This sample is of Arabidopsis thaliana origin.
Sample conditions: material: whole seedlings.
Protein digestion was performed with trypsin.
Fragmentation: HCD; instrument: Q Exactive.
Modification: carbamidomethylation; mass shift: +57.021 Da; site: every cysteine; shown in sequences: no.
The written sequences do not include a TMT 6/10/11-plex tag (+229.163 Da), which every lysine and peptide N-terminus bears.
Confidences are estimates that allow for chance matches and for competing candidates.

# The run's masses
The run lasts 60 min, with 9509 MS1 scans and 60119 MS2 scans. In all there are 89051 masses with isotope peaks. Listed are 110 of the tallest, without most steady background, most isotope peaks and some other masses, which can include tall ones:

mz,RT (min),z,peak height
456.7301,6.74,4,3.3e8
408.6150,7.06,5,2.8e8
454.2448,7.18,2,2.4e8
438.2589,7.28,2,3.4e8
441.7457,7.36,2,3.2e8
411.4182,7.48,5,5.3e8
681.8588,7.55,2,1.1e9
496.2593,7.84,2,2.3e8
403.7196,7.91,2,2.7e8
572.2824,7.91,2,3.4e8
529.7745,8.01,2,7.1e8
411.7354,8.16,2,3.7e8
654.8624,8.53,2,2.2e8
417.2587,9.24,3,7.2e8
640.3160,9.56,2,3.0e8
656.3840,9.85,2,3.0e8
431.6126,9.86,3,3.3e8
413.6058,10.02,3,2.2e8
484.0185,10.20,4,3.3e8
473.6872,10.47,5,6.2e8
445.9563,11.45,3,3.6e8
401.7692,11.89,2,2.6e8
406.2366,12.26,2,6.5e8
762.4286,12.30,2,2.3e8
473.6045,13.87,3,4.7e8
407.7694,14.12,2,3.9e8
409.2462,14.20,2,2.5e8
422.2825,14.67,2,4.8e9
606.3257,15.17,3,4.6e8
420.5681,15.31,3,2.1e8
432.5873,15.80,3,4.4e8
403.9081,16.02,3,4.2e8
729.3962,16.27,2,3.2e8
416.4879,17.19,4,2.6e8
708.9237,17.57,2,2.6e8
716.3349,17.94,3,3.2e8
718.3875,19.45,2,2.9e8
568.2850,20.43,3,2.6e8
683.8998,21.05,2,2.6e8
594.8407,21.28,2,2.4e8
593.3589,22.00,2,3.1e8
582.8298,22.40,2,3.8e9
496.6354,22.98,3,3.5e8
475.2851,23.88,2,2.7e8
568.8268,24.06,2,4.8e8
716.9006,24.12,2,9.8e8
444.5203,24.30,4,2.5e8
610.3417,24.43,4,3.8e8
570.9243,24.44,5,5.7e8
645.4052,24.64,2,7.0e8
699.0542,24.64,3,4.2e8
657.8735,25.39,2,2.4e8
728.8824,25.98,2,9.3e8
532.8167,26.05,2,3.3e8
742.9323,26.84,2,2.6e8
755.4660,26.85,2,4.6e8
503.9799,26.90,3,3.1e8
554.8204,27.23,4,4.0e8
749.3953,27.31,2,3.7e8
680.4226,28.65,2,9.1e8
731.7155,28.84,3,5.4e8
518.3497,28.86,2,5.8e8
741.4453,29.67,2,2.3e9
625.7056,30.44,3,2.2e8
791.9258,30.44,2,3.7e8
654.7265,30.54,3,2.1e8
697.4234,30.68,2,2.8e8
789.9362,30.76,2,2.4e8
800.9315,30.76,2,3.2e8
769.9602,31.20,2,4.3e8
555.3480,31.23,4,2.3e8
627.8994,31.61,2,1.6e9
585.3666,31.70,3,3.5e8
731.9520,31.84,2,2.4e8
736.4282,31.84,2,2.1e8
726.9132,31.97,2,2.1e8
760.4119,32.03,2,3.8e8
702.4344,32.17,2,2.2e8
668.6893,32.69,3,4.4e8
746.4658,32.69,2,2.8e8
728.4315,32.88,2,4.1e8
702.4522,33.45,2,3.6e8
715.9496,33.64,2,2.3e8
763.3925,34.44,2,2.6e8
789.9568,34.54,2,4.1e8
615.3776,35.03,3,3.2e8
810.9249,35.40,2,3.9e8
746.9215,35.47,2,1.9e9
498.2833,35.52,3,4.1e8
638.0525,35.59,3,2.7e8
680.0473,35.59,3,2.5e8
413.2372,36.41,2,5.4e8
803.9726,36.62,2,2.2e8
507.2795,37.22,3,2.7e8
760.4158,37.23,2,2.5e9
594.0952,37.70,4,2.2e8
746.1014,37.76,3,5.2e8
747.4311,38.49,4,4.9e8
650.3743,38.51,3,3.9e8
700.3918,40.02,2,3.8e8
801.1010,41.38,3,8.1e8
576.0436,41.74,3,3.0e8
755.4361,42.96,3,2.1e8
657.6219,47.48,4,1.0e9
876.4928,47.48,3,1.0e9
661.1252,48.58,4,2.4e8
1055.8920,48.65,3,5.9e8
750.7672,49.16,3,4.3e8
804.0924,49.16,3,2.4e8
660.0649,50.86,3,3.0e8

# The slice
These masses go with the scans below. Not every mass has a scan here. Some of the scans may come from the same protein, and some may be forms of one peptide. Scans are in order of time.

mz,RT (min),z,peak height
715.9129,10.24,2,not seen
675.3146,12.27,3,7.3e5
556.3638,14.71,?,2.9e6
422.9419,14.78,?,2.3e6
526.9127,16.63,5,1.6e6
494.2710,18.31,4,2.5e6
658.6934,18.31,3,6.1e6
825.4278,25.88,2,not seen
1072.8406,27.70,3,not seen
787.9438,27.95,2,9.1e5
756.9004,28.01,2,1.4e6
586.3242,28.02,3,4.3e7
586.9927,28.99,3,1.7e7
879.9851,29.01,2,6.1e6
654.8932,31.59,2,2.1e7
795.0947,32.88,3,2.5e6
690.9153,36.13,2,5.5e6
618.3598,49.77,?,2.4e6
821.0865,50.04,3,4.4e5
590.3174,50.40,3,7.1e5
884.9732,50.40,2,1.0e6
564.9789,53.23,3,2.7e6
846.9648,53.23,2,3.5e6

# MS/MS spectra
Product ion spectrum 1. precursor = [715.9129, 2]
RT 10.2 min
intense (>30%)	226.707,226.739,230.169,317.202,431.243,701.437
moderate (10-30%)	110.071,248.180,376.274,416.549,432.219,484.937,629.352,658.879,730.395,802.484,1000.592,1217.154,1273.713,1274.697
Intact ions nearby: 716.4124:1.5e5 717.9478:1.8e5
Interpretation: SNPTTPEVK (prob. 99%)
Explained peaks: 376.274 (y1) | 701.437 (y4) | 802.484 (y5) | 1000.592 (y7) | 317.202 (b1) | 431.243 (b2) | 629.352 (b4) | 730.395 (b5) | 230.169 (cleaved tag)

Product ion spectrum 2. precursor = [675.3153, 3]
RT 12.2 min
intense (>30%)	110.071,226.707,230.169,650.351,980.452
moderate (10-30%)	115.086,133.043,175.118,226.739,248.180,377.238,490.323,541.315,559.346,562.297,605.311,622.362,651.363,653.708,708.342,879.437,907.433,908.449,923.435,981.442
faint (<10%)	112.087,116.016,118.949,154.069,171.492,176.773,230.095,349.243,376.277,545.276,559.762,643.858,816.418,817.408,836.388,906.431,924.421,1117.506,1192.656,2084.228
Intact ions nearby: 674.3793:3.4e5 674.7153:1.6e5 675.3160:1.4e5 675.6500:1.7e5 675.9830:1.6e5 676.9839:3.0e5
Interpretation: FLCPCHGSQYNAQGR (prob. 99%)
Explained peaks: 175.118 (y1) | 545.276 (y5) | 708.342 (y6) | 836.388 (y7) | 923.435 (y8) | 980.452 (y9) | 1117.506 (y10) | 377.238 (b1) | 490.323 (b2) | 650.351 (b3) | 907.433 (b5) | 349.243 (a1) | 622.362 (a3) | 879.437 (a5) | 110.071 (imm(H)) | 112.087 (imm(R-NH3)) | 133.043 (imm(C(cam))) | 230.169 (cleaved tag) | 651.363 (b3 iso1) | 908.449 (b5 iso1) | 981.442 (y9 iso1)

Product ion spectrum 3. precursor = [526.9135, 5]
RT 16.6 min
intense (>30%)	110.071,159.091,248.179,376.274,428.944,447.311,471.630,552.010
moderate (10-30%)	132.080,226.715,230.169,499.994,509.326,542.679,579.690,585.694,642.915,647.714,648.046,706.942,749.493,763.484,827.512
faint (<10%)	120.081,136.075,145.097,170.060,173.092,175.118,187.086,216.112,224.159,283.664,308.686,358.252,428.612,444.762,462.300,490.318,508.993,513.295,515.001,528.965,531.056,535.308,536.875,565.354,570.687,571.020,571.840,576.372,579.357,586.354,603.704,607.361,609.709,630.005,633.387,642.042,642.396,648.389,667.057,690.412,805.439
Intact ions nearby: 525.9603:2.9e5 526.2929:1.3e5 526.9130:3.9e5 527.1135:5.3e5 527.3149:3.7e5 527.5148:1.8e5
Interpretation: KKQPDQLQTADGWAK (prob. 99%)
Explained peaks: 376.274 (y1) | 447.311 (y2) | 224.159 (y2++) | 633.387 (y3) | 690.412 (y4) | 805.439 (y5) | 536.875 (b3++) | 358.252 (b3+++) | 642.915 (b5++) | 428.944 (b5+++) | 706.942 (b6++) | 471.630 (b6+++) | 763.484 (b7++) | 509.326 (b7+++) | 827.512 (b8++) | 552.010 (b8+++) | 585.694 (b9+++) | 647.714 (b11+++) | 308.686 (y3-NH3++) | 145.097 (internal-TA-CO) | 173.092 (internal-TA) | 159.091 (imm(W)) | 230.169 (cleaved tag) | 648.046 (b11+++ iso1) | 648.389 (b11+++ iso2)

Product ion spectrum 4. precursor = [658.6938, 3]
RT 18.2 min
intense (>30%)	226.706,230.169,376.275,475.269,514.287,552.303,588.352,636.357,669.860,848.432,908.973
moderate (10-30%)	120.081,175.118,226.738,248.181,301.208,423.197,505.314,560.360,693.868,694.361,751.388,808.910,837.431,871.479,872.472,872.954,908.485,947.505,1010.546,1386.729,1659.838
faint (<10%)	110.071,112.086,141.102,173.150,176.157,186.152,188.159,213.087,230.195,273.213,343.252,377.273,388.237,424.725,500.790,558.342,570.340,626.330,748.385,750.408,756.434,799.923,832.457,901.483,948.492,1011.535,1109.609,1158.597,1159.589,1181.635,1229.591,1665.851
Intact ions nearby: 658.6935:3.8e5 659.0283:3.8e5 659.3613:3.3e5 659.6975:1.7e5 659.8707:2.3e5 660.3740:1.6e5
Interpretation: ASSIPADRVPDMEK (prob. 99%)
Explained peaks: 376.275 (y1) | 505.314 (y2) | 636.357 (y3) | 751.388 (y4) | 848.432 (y5) | 424.725 (y5++) | 947.505 (y6) | 552.303 (y7++) | 1386.729 (y10) | 693.868 (y10++) | 750.408 (y11++) | 837.431 (y13++) | 301.208 (b1) | 388.237 (b2) | 475.269 (b3) | 588.352 (b4) | 756.434 (b6) | 871.479 (b7) | 514.287 (b8++) | 669.860 (b11++) | 799.923 (b13++) | 570.340 (b4-H2O) | 1010.546 (b8-NH3) | 1109.609 (b9-NH3) | 273.213 (a1) | 560.360 (a4) | 213.087 (internal-PD) | 112.086 (imm(R-NH3)) | 230.169 (cleaved tag) | 377.273 (y1 iso1) | 694.361 (y10++ iso1) | 872.472 (b7 iso1) | 1011.535 (b8-NH3 iso1)

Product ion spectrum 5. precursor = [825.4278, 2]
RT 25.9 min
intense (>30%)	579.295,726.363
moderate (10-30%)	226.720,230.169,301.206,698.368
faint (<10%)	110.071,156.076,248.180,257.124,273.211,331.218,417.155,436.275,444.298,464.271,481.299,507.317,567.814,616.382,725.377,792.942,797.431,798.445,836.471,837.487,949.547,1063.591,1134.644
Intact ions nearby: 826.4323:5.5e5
Interpretation: TLATYGINAVCTH (prob. 90%)
Explained peaks: 156.076 (y1) | 257.124 (y2) | 417.155 (y3) | 331.218 (b1) | 444.298 (b2) | 616.382 (b4) | 836.471 (b6) | 949.547 (b7) | 1063.591 (b8) | 1134.644 (b9) | 110.071 (imm(H)) | 230.169 (cleaved tag) | 837.487 (b6 iso1)

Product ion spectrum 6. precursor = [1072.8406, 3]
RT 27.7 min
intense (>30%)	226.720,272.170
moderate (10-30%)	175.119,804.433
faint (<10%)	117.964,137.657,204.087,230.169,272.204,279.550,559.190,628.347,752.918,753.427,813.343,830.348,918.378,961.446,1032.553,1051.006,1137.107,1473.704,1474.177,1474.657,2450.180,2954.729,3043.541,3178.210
Interpretation: SSVSVDLDKDSNSFCLSSPGECDPR (prob. 90%)
Explained peaks: 175.119 (y1) | 272.170 (y2) | 830.348 (y7) | 813.343 (y14++) | 804.433 (b6) | 1032.553 (b8) | 752.918 (b10++) | 559.190 (internal-PGECD) | 230.169 (cleaved tag) | 753.427 (b10++ iso1)

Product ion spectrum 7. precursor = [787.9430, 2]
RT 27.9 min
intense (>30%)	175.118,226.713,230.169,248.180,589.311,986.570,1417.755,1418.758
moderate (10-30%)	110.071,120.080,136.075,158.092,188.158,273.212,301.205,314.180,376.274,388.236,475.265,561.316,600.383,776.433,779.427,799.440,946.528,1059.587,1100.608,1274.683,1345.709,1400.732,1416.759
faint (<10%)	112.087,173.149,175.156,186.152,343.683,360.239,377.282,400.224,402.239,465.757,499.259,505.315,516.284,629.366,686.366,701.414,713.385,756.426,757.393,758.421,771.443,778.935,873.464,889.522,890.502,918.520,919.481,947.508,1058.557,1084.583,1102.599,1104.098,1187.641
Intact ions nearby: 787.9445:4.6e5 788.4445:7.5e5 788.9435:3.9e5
Interpretation: ASSNPLFLGGAGVR (prob. 99%)
Explained peaks: 175.118 (y1) | 402.239 (y4) | 516.284 (y6) | 629.366 (y7) | 776.433 (y8) | 889.522 (y9) | 986.570 (y10) | 1100.608 (y11) | 1187.641 (y12) | 1274.683 (y13) | 301.205 (b1) | 388.236 (b2) | 475.265 (b3) | 589.311 (b4) | 686.366 (b5) | 799.440 (b6) | 946.528 (b7) | 1059.587 (b8) | 1400.732 (b13) | 158.092 (y1-NH3) | 314.180 (y3-NH3) | 499.259 (y6-NH3) | 273.212 (a1) | 360.239 (a2) | 561.316 (a4) | 771.443 (a6) | 918.520 (a7) | 778.935 (prec-H2O++) | 779.427 (prec-NH3++) | 112.087 (imm(R-NH3)) | 120.080 (imm(F)) | 230.169 (cleaved tag)

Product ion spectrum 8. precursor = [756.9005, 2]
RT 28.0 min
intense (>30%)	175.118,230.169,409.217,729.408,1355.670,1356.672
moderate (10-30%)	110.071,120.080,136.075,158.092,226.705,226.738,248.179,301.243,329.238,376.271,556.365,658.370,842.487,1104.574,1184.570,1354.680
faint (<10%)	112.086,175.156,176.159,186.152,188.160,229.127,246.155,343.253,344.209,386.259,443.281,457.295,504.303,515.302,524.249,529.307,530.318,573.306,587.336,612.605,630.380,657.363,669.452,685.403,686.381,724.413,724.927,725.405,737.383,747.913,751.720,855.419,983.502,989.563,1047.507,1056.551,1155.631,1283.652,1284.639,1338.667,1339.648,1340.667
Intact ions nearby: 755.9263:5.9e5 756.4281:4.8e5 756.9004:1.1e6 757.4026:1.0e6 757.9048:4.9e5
Interpretation: VGGSGAALFDYAR (prob. 99%)
Explained peaks: 175.118 (y1) | 246.155 (y2) | 409.217 (y3) | 524.249 (y4) | 855.419 (y7) | 983.502 (y9) | 1184.570 (y12) | 329.238 (b1) | 386.259 (b2) | 443.281 (b3) | 530.318 (b4) | 587.336 (b5) | 658.370 (b6) | 729.408 (b7) | 842.487 (b8) | 989.563 (b9) | 1104.574 (b10) | 1338.667 (b12) | 158.092 (y1-NH3) | 229.127 (y2-NH3) | 301.243 (a1) | 630.380 (a6) | 747.913 (prec-H2O++) | 112.086 (imm(R-NH3)) | 120.080 (imm(F)) | 136.075 (imm(Y)) | 230.169 (cleaved tag) | 1339.648 (b12 iso1) | 1340.667 (b12 iso2)

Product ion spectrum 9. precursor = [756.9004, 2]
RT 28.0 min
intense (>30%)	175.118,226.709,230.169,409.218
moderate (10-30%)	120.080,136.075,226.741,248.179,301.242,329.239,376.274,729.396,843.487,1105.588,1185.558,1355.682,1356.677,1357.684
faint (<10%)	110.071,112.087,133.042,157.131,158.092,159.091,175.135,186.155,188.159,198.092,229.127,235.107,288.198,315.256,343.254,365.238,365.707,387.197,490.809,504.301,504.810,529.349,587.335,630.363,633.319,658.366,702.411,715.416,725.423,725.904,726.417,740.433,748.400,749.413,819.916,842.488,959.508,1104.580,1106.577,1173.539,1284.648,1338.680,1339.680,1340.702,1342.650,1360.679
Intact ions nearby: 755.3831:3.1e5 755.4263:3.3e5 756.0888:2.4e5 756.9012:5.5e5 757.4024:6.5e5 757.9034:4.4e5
Same precursor as scan 8 and at about the same time. The peaks in common include that scan's b5, b6, b7, b8, b10, b12, y1 and y3.
Interpretation: VGGSGAALFDYAR (prob. 99%)
Explained peaks: 175.118 (y1) | 409.218 (y3) | 329.239 (b1) | 587.335 (b5) | 658.366 (b6) | 729.396 (b7) | 842.488 (b8) | 1104.580 (b10) | 1338.680 (b12) | 158.092 (y1-NH3) | 229.127 (y2-NH3) | 301.242 (a1) | 112.087 (imm(R-NH3)) | 120.080 (imm(F)) | 136.075 (imm(Y)) | 230.169 (cleaved tag) | 1339.680 (b12 iso1) | 1340.702 (b12 iso2)

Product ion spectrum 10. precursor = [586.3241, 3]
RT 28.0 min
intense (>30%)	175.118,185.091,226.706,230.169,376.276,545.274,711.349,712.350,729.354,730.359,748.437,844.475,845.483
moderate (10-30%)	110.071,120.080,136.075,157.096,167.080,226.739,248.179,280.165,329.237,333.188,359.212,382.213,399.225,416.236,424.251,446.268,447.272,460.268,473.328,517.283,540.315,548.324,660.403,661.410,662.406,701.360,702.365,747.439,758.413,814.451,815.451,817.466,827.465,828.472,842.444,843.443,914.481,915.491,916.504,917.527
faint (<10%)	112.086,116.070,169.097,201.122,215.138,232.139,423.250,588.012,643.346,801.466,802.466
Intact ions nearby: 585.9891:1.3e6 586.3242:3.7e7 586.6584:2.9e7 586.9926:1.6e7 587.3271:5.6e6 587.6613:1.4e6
Interpretation: EGEPSIAPSLTLTGR (prob. 99%)
Explained peaks: 175.118 (y1) | 232.139 (y2) | 333.188 (y3) | 446.268 (y4) | 660.403 (y6) | 747.439 (y7) | 844.475 (y8) | 359.212 (b1) | 416.236 (b2) | 545.274 (b3) | 729.354 (b5) | 842.444 (b6) | 827.465 (y8-NH3) | 711.349 (b5-H2O) | 517.283 (a3) | 701.360 (a5) | 814.451 (a6) | 399.225 (internal-PSLT) | 112.086 (imm(R-NH3)) | 230.169 (cleaved tag)

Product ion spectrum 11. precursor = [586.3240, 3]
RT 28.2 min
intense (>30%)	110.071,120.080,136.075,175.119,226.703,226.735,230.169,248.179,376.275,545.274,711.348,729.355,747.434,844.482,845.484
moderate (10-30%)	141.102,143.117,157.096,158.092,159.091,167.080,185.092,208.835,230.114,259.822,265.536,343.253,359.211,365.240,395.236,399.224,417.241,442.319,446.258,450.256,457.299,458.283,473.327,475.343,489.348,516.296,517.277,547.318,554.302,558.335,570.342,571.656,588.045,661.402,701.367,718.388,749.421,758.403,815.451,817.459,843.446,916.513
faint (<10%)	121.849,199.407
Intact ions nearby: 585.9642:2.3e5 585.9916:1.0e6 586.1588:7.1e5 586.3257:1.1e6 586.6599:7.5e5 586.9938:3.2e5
Same precursor as scan 10 and at about the same time. Recurring here: that scan's b1, b3, b5, y1, y7 and y8.
Interpretation: EGEPSIAPSLTLTGR (prob. 99%)
Explained peaks: 175.119 (y1) | 547.318 (y5) | 747.434 (y7) | 844.482 (y8) | 359.211 (b1) | 545.274 (b3) | 729.355 (b5) | 158.092 (y1-NH3) | 711.348 (b5-H2O) | 517.277 (a3) | 701.367 (a5) | 399.224 (internal-PSLT) | 230.169 (cleaved tag)

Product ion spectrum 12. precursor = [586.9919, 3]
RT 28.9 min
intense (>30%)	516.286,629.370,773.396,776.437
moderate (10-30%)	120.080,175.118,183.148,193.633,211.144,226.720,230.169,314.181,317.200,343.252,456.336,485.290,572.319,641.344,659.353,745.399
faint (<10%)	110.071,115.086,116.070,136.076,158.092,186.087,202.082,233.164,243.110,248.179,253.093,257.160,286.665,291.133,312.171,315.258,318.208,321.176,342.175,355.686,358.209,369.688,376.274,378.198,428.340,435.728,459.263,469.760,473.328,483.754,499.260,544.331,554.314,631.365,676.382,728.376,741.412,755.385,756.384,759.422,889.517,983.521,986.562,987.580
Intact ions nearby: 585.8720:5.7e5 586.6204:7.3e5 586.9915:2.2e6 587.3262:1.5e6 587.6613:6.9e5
Against scan 7, this peptide measures about 184.08 Da heavier. The peaks in common include that scan's y1, y6, y7, y8, y9 and y10. Shifted by that mass: that scan's b1 to 485.290 (b3 here), b2 to 572.319 (b4 here), b3 to 659.353 (b5 here), b4 to 773.396 (b6 here), b6 to 983.521 (b8 here).
Interpretation: SPASSNPLFLGGAGVR (prob. 99%)
Explained peaks: 175.118 (y1) | 459.263 (y5) | 516.286 (y6) | 629.370 (y7) | 776.437 (y8) | 889.517 (y9) | 986.562 (y10) | 317.200 (b1) | 485.290 (b3) | 572.319 (b4) | 659.353 (b5) | 773.396 (b6) | 983.521 (b8) | 158.092 (y1-NH3) | 257.160 (y2-NH3) | 314.181 (y3-NH3) | 499.260 (y6-NH3) | 554.314 (b4-H2O) | 641.344 (b5-H2O) | 755.385 (b6-H2O) | 544.331 (a4) | 631.365 (a5) | 745.399 (a6) | 183.148 (internal-PL-CO) | 186.087 (internal-GGA) | 202.082 (internal-SN) | 211.144 (internal-PL) | 243.110 (internal-GGAG) | 358.209 (internal-PLF) | 120.080 (imm(F)) | 230.169 (cleaved tag) | 318.208 (b1 iso1) | 987.580 (y10 iso1)

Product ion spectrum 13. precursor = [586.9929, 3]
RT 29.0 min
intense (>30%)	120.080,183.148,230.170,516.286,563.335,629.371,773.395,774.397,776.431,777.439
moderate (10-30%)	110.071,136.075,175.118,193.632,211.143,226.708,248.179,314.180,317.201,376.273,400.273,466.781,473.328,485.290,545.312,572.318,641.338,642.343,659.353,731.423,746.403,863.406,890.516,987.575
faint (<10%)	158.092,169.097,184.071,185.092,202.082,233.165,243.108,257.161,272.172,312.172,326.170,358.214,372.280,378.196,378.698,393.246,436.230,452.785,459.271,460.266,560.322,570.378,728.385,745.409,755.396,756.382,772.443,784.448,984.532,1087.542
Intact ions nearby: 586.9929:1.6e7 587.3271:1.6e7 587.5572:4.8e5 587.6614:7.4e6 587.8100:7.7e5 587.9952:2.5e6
The same precursor as scan 12 and at about the same time. The peaks in common include that scan's b3, b4, b5, b6, y1, y6, y7 and y8.
Interpretation: SPASSNPLFLGGAGVR (prob. 99%)
Explained peaks: 175.118 (y1) | 516.286 (y6) | 629.371 (y7) | 776.431 (y8) | 317.201 (b1) | 485.290 (b3) | 572.318 (b4) | 659.353 (b5) | 773.395 (b6) | 158.092 (y1-NH3) | 257.161 (y2-NH3) | 314.180 (y3-NH3) | 641.338 (b5-H2O) | 745.409 (a6) | 243.108 (internal-GGAG) | 358.214 (internal-PLF) | 120.080 (imm(F)) | 230.170 (cleaved tag)

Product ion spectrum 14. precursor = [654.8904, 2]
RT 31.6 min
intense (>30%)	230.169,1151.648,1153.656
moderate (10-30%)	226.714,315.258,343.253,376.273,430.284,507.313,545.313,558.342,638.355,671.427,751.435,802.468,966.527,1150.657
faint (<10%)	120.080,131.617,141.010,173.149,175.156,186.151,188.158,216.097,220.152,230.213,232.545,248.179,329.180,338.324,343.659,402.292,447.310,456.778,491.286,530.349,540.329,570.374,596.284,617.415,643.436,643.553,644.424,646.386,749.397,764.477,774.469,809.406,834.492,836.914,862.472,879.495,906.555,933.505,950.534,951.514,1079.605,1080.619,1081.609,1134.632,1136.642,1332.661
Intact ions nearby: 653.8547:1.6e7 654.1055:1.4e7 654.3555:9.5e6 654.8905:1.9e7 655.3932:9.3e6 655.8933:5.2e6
Interpretation: LSQLMMK (prob. 99%)
Explained peaks: 376.273 (y1) | 507.313 (y2) | 638.355 (y3) | 751.435 (y4) | 879.495 (y5) | 966.527 (y6) | 343.253 (b1) | 430.284 (b2) | 558.342 (b3) | 671.427 (b4) | 802.468 (b5) | 933.505 (b6) | 862.472 (y5-NH3) | 540.329 (b3-H2O) | 315.258 (a1) | 402.292 (a2) | 530.349 (a3) | 643.436 (a4) | 774.469 (a5) | 216.097 (internal-SQ) | 329.180 (internal-SQL) | 230.169 (cleaved tag)
Probable co-eluting peptide: LSDFGLAK, charge 2, m/z 654.90; its peaks: 447.310 (y2) | 545.313 (b3) | 617.415 (y4) | 749.397 (b5) | 764.477 (y5)

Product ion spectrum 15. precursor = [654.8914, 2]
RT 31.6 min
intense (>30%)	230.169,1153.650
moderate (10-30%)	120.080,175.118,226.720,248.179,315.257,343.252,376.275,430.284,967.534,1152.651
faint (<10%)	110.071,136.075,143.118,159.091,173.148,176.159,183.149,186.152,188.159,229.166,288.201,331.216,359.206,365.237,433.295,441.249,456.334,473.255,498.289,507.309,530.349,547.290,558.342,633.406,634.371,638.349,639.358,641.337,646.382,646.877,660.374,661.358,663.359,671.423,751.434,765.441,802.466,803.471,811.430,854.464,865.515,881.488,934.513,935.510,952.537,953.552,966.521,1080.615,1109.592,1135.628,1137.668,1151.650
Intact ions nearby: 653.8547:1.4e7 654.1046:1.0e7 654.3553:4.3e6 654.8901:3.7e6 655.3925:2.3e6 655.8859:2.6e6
The same precursor as scan 14 and at about the same time. Recurring here: scan 14's b3, b4, b5, y1, y2, y3, y4 and y6.
Interpretation: LSQLMMK (prob. 99%)
Explained peaks: 376.275 (y1) | 507.309 (y2) | 638.349 (y3) | 751.434 (y4) | 966.521 (y6) | 343.252 (b1) | 430.284 (b2) | 558.342 (b3) | 671.423 (b4) | 802.466 (b5) | 315.257 (a1) | 530.349 (a3) | 646.382 (prec-NH3++) | 230.169 (cleaved tag) | 646.877 (prec-NH3++ iso1)

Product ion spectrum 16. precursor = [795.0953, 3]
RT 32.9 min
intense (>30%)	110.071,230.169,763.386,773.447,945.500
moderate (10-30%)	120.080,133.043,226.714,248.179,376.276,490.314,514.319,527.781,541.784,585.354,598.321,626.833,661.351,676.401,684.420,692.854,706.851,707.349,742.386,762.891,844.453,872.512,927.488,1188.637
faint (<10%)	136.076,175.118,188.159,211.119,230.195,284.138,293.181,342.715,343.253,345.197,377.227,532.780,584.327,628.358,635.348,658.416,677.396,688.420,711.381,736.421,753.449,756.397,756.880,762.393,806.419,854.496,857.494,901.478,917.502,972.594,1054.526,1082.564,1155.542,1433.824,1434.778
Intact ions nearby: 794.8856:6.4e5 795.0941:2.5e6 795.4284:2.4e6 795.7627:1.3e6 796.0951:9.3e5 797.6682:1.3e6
Interpretation: GINAVCTHLGCVVPWNK (prob. 99%)
Explained peaks: 376.276 (y1) | 490.314 (y2) | 676.401 (y3) | 773.447 (y4) | 872.512 (y5) | 1188.637 (y8) | 514.319 (b3) | 585.354 (b4) | 684.420 (b5) | 844.453 (b6) | 945.500 (b7) | 1082.564 (b8) | 541.784 (b8++) | 598.321 (b9++) | 626.833 (b10++) | 706.851 (b11++) | 756.397 (b12++) | 711.381 (y10-NH3++) | 927.488 (b7-H2O) | 532.780 (b8-H2O++) | 917.502 (a7) | 284.138 (internal-PW) | 110.071 (imm(H)) | 133.043 (imm(C(cam))) | 230.169 (cleaved tag) | 677.396 (y3 iso1) | 707.349 (b11++ iso1)

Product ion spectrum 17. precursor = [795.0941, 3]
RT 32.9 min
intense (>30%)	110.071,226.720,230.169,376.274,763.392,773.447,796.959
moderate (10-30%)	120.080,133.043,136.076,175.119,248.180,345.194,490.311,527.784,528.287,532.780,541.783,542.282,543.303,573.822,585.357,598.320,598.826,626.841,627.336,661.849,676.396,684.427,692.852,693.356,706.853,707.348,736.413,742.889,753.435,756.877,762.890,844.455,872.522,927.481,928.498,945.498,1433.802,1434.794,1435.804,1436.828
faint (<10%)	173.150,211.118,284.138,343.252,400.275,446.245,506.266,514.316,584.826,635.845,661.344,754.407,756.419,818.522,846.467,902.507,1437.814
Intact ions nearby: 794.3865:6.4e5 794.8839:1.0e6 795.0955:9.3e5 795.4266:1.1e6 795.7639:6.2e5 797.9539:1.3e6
Same precursor as scan 16 and at about the same time. Shared peaks include scan 16's b9++, b10++, b11++, y1, y2, y3, y4 and y5.
Interpretation: GINAVCTHLGCVVPWNK (prob. 99%)
Explained peaks: 376.274 (y1) | 490.311 (y2) | 676.396 (y3) | 773.447 (y4) | 872.522 (y5) | 400.275 (b2) | 514.316 (b3) | 585.357 (b4) | 684.427 (b5) | 844.455 (b6) | 945.498 (b7) | 541.783 (b8++) | 598.320 (b9++) | 626.841 (b10++) | 706.853 (b11++) | 756.419 (y4-NH3) | 927.481 (b7-H2O) | 532.780 (b8-H2O++) | 284.138 (internal-PW) | 110.071 (imm(H)) | 133.043 (imm(C(cam))) | 230.169 (cleaved tag) | 542.282 (b8++ iso1) | 598.826 (b9++ iso1) | 707.348 (b11++ iso1) | 928.498 (b7-H2O iso1)

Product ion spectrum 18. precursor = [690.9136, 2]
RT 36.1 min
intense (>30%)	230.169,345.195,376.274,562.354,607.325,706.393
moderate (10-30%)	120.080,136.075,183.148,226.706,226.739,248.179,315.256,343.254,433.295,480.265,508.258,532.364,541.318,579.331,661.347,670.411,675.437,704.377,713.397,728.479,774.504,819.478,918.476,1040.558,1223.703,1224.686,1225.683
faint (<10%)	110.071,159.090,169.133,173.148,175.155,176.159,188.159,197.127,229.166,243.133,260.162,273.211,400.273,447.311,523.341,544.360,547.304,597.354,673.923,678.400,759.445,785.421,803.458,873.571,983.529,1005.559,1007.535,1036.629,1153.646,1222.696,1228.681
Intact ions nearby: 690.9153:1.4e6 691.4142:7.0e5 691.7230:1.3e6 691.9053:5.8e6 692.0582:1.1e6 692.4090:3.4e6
Interpretation: DYVVLWK (prob. 99%)
Explained peaks: 376.274 (y1) | 562.354 (y2) | 675.437 (y3) | 774.504 (y4) | 873.571 (y5) | 1036.629 (y6) | 345.195 (b1) | 508.258 (b2) | 607.325 (b3) | 706.393 (b4) | 819.478 (b5) | 1005.559 (b6) | 480.265 (a2) | 579.331 (a3) | 678.400 (a4) | 136.075 (imm(Y)) | 159.090 (imm(W)) | 230.169 (cleaved tag)
Probable co-eluting peptide: IGPTDFFK, charge 2, m/z 691.91; its peaks: 400.273 (b2) | 523.341 (y2) | 670.411 (y3) | 713.397 (b5) | 983.529 (y6) | 1007.535 (b7) | 1040.558 (y7)

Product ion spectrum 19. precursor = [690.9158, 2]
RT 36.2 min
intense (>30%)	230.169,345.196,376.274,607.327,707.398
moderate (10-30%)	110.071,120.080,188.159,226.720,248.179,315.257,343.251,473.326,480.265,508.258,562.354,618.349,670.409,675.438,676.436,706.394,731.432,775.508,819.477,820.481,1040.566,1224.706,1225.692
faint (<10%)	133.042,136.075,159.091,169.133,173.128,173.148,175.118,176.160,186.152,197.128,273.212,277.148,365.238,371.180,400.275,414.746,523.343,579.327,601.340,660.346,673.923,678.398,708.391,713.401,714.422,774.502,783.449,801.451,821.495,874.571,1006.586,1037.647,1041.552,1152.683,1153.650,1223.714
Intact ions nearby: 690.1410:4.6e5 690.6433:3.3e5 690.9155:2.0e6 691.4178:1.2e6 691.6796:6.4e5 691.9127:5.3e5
Same precursor as scan 18 and at about the same time. The peaks in common include that scan's b2, b3, b4, b5, y1, y2, y3 and y4.
Interpretation: DYVVLWK (prob. 99%)
Explained peaks: 376.274 (y1) | 562.354 (y2) | 675.438 (y3) | 774.502 (y4) | 345.196 (b1) | 508.258 (b2) | 607.327 (b3) | 706.394 (b4) | 819.477 (b5) | 480.265 (a2) | 579.327 (a3) | 678.398 (a4) | 136.075 (imm(Y)) | 159.091 (imm(W)) | 230.169 (cleaved tag)

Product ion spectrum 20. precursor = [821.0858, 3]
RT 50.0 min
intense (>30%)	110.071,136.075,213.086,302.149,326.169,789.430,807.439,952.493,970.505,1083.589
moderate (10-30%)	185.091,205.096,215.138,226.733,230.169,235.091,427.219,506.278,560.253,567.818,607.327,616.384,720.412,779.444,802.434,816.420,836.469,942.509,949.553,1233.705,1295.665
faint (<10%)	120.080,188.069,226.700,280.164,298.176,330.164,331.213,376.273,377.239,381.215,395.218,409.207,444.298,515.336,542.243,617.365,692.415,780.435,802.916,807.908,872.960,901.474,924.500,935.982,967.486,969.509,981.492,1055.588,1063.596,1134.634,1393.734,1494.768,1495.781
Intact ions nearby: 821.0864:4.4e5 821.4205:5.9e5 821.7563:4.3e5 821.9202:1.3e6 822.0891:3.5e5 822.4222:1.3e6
Against scan 5, this peptide measures about 811.39 Da heavier. The peaks in common include that scan's b1, b2, b4, b6, b7, b8 and b9. Shifted by that mass: scan 5's y1 to 967.486 (y8 here).
Interpretation: TLATYGINAVCTHLGCVVPW (prob. 99%)
Explained peaks: 205.096 (y1) | 302.149 (y2) | 967.486 (y8) | 331.213 (b1) | 444.298 (b2) | 515.336 (b3) | 616.384 (b4) | 779.444 (b5) | 836.469 (b6) | 949.553 (b7) | 1063.596 (b8) | 1134.634 (b9) | 1233.705 (b10) | 1393.734 (b11) | 1494.768 (b12) | 816.420 (b13++) | 872.960 (b14++) | 901.474 (b15++) | 981.492 (b16++) | 807.908 (b13-NH3++) | 110.071 (imm(H)) | 136.075 (imm(Y)) | 230.169 (cleaved tag) | 780.435 (b5 iso1) | 1495.781 (b12 iso1)

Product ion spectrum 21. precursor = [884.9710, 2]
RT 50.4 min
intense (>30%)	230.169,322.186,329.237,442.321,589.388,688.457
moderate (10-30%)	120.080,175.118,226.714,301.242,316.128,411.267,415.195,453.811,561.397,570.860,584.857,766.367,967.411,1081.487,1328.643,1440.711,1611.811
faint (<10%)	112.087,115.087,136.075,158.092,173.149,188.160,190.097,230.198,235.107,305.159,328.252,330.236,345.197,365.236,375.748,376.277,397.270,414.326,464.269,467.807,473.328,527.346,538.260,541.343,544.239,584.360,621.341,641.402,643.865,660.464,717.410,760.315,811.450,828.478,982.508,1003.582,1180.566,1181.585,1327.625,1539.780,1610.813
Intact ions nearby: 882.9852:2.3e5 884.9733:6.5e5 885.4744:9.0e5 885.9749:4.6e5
Interpretation: VLFVPW[+31.9898]VETDFR (prob. 90%)
Explained peaks: 175.118 (y1) | 322.186 (y2) | 538.260 (y4) | 766.367 (y6) | 1081.487 (y8) | 1180.566 (y9) | 1327.625 (y10) | 1440.711 (y11) | 329.237 (b1) | 442.321 (b2) | 589.388 (b3) | 688.457 (b4) | 1003.582 (b6) | 158.092 (y1-NH3) | 305.159 (y2-NH3) | 967.411 (y7-NH3) | 301.242 (a1) | 414.326 (a2) | 561.397 (a3) | 660.464 (a4) | 316.128 (internal-PW[+31.9898]) | 415.195 (internal-VPW[+31.9898]) | 544.239 (internal-PW[+31.9898]VE) | 760.315 (internal-PW[+31.9898]VETD) | 112.087 (imm(R-NH3)) | 120.080 (imm(F)) | 230.169 (cleaved tag) | 330.236 (b1 iso1) | 1181.585 (y9 iso1) | 1328.643 (y10 iso1)

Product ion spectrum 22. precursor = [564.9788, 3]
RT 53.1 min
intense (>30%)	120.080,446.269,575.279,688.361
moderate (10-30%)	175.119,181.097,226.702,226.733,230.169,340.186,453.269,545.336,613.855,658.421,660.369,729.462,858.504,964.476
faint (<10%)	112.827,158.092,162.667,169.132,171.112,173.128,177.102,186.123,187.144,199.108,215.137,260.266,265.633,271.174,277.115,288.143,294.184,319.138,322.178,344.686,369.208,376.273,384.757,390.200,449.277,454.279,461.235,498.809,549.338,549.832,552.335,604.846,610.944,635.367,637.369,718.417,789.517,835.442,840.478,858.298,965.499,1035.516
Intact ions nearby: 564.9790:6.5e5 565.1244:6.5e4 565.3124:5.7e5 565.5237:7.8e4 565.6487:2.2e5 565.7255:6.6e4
Interpretation: CANIFEALVGTLR (prob. 99%)
Explained peaks: 175.119 (y1) | 446.269 (y4) | 545.336 (y5) | 658.421 (y6) | 729.462 (y7) | 858.504 (y8) | 390.200 (b1) | 461.235 (b2) | 575.279 (b3) | 688.361 (b4) | 835.442 (b5) | 964.476 (b6) | 1035.516 (b7) | 158.092 (y1-NH3) | 271.174 (y2-NH3) | 186.123 (y3-H2O++) | 840.478 (y8-H2O) | 660.369 (a4) | 187.144 (internal-TL-CO) | 215.137 (internal-TL) | 277.115 (internal-FE) | 120.080 (imm(F)) | 230.169 (cleaved tag)

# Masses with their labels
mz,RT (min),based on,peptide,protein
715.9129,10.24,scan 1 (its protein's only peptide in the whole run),SNPTTPEVK,hypothetical protein (A0A7G2F2F6) (rests on one peptide)
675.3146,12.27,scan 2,FLCPCHGSQYNAQGR,petC
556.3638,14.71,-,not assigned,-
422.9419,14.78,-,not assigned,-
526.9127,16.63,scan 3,KKQPDQLQTADGWAK,PSAL
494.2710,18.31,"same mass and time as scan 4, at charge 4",ASSIPADRVPDMEK,petC
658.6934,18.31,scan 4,ASSIPADRVPDMEK,petC
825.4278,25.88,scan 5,TLATYGINAVCTH,petC
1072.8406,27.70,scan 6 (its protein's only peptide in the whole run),SSVSVDLDKDSNSFCLSSPGECDPR,TMK1 (rests on one peptide)
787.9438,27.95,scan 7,ASSNPLFLGGAGVR,CHI1
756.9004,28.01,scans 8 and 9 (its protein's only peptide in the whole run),VGGSGAALFDYAR,hypothetical protein (A0A7G2DXA1) (rests on one peptide)
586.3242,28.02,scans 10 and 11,EGEPSIAPSLTLTGR,PSAL
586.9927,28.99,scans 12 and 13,SPASSNPLFLGGAGVR,CHI1
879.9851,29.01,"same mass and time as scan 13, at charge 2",SPASSNPLFLGGAGVR,CHI1
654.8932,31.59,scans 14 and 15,LSQLMMK,CHI1
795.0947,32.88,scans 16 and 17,GINAVCTHLGCVVPWNK,petC
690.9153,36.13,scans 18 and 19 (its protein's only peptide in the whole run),DYVVLWK,FTRA2 (rests on one peptide)
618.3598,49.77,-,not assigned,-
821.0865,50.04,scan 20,TLATYGINAVCTHLGCVVPW,petC
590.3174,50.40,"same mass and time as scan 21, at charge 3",VLFVPW[+31.9898]VETDFR,petC
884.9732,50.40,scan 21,VLFVPW[+31.9898]VETDFR,petC
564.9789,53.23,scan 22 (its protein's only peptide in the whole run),CANIFEALVGTLR,At4g33640 (rests on one peptide)
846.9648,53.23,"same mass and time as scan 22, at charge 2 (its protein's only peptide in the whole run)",CANIFEALVGTLR,At4g33640 (rests on one peptide)

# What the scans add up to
- Scans 2, 4, 5, 16, 17, 20 and 21: 6 peptides of Cytochrome b6-f complex iron-sulfur subunit, chloroplastic (petC, Q9ZR03). These scans cover residues 51-64, 147-168, 173-187 and 210-221 of its 229 residues.
- Scans 3, 10 and 11: 2 peptides of Photosystem I reaction center subunit XI, chloroplastic (PSAL, Q9SUI4). These scans cover residues 160-189 of its 219 residues.
- Scans 7, 12, 13, 14 and 15: 3 peptides of Chalcone--flavanone isomerase 1 (CHI1, P41088). These scans cover residues 32-47 and 220-226 of its 246 residues.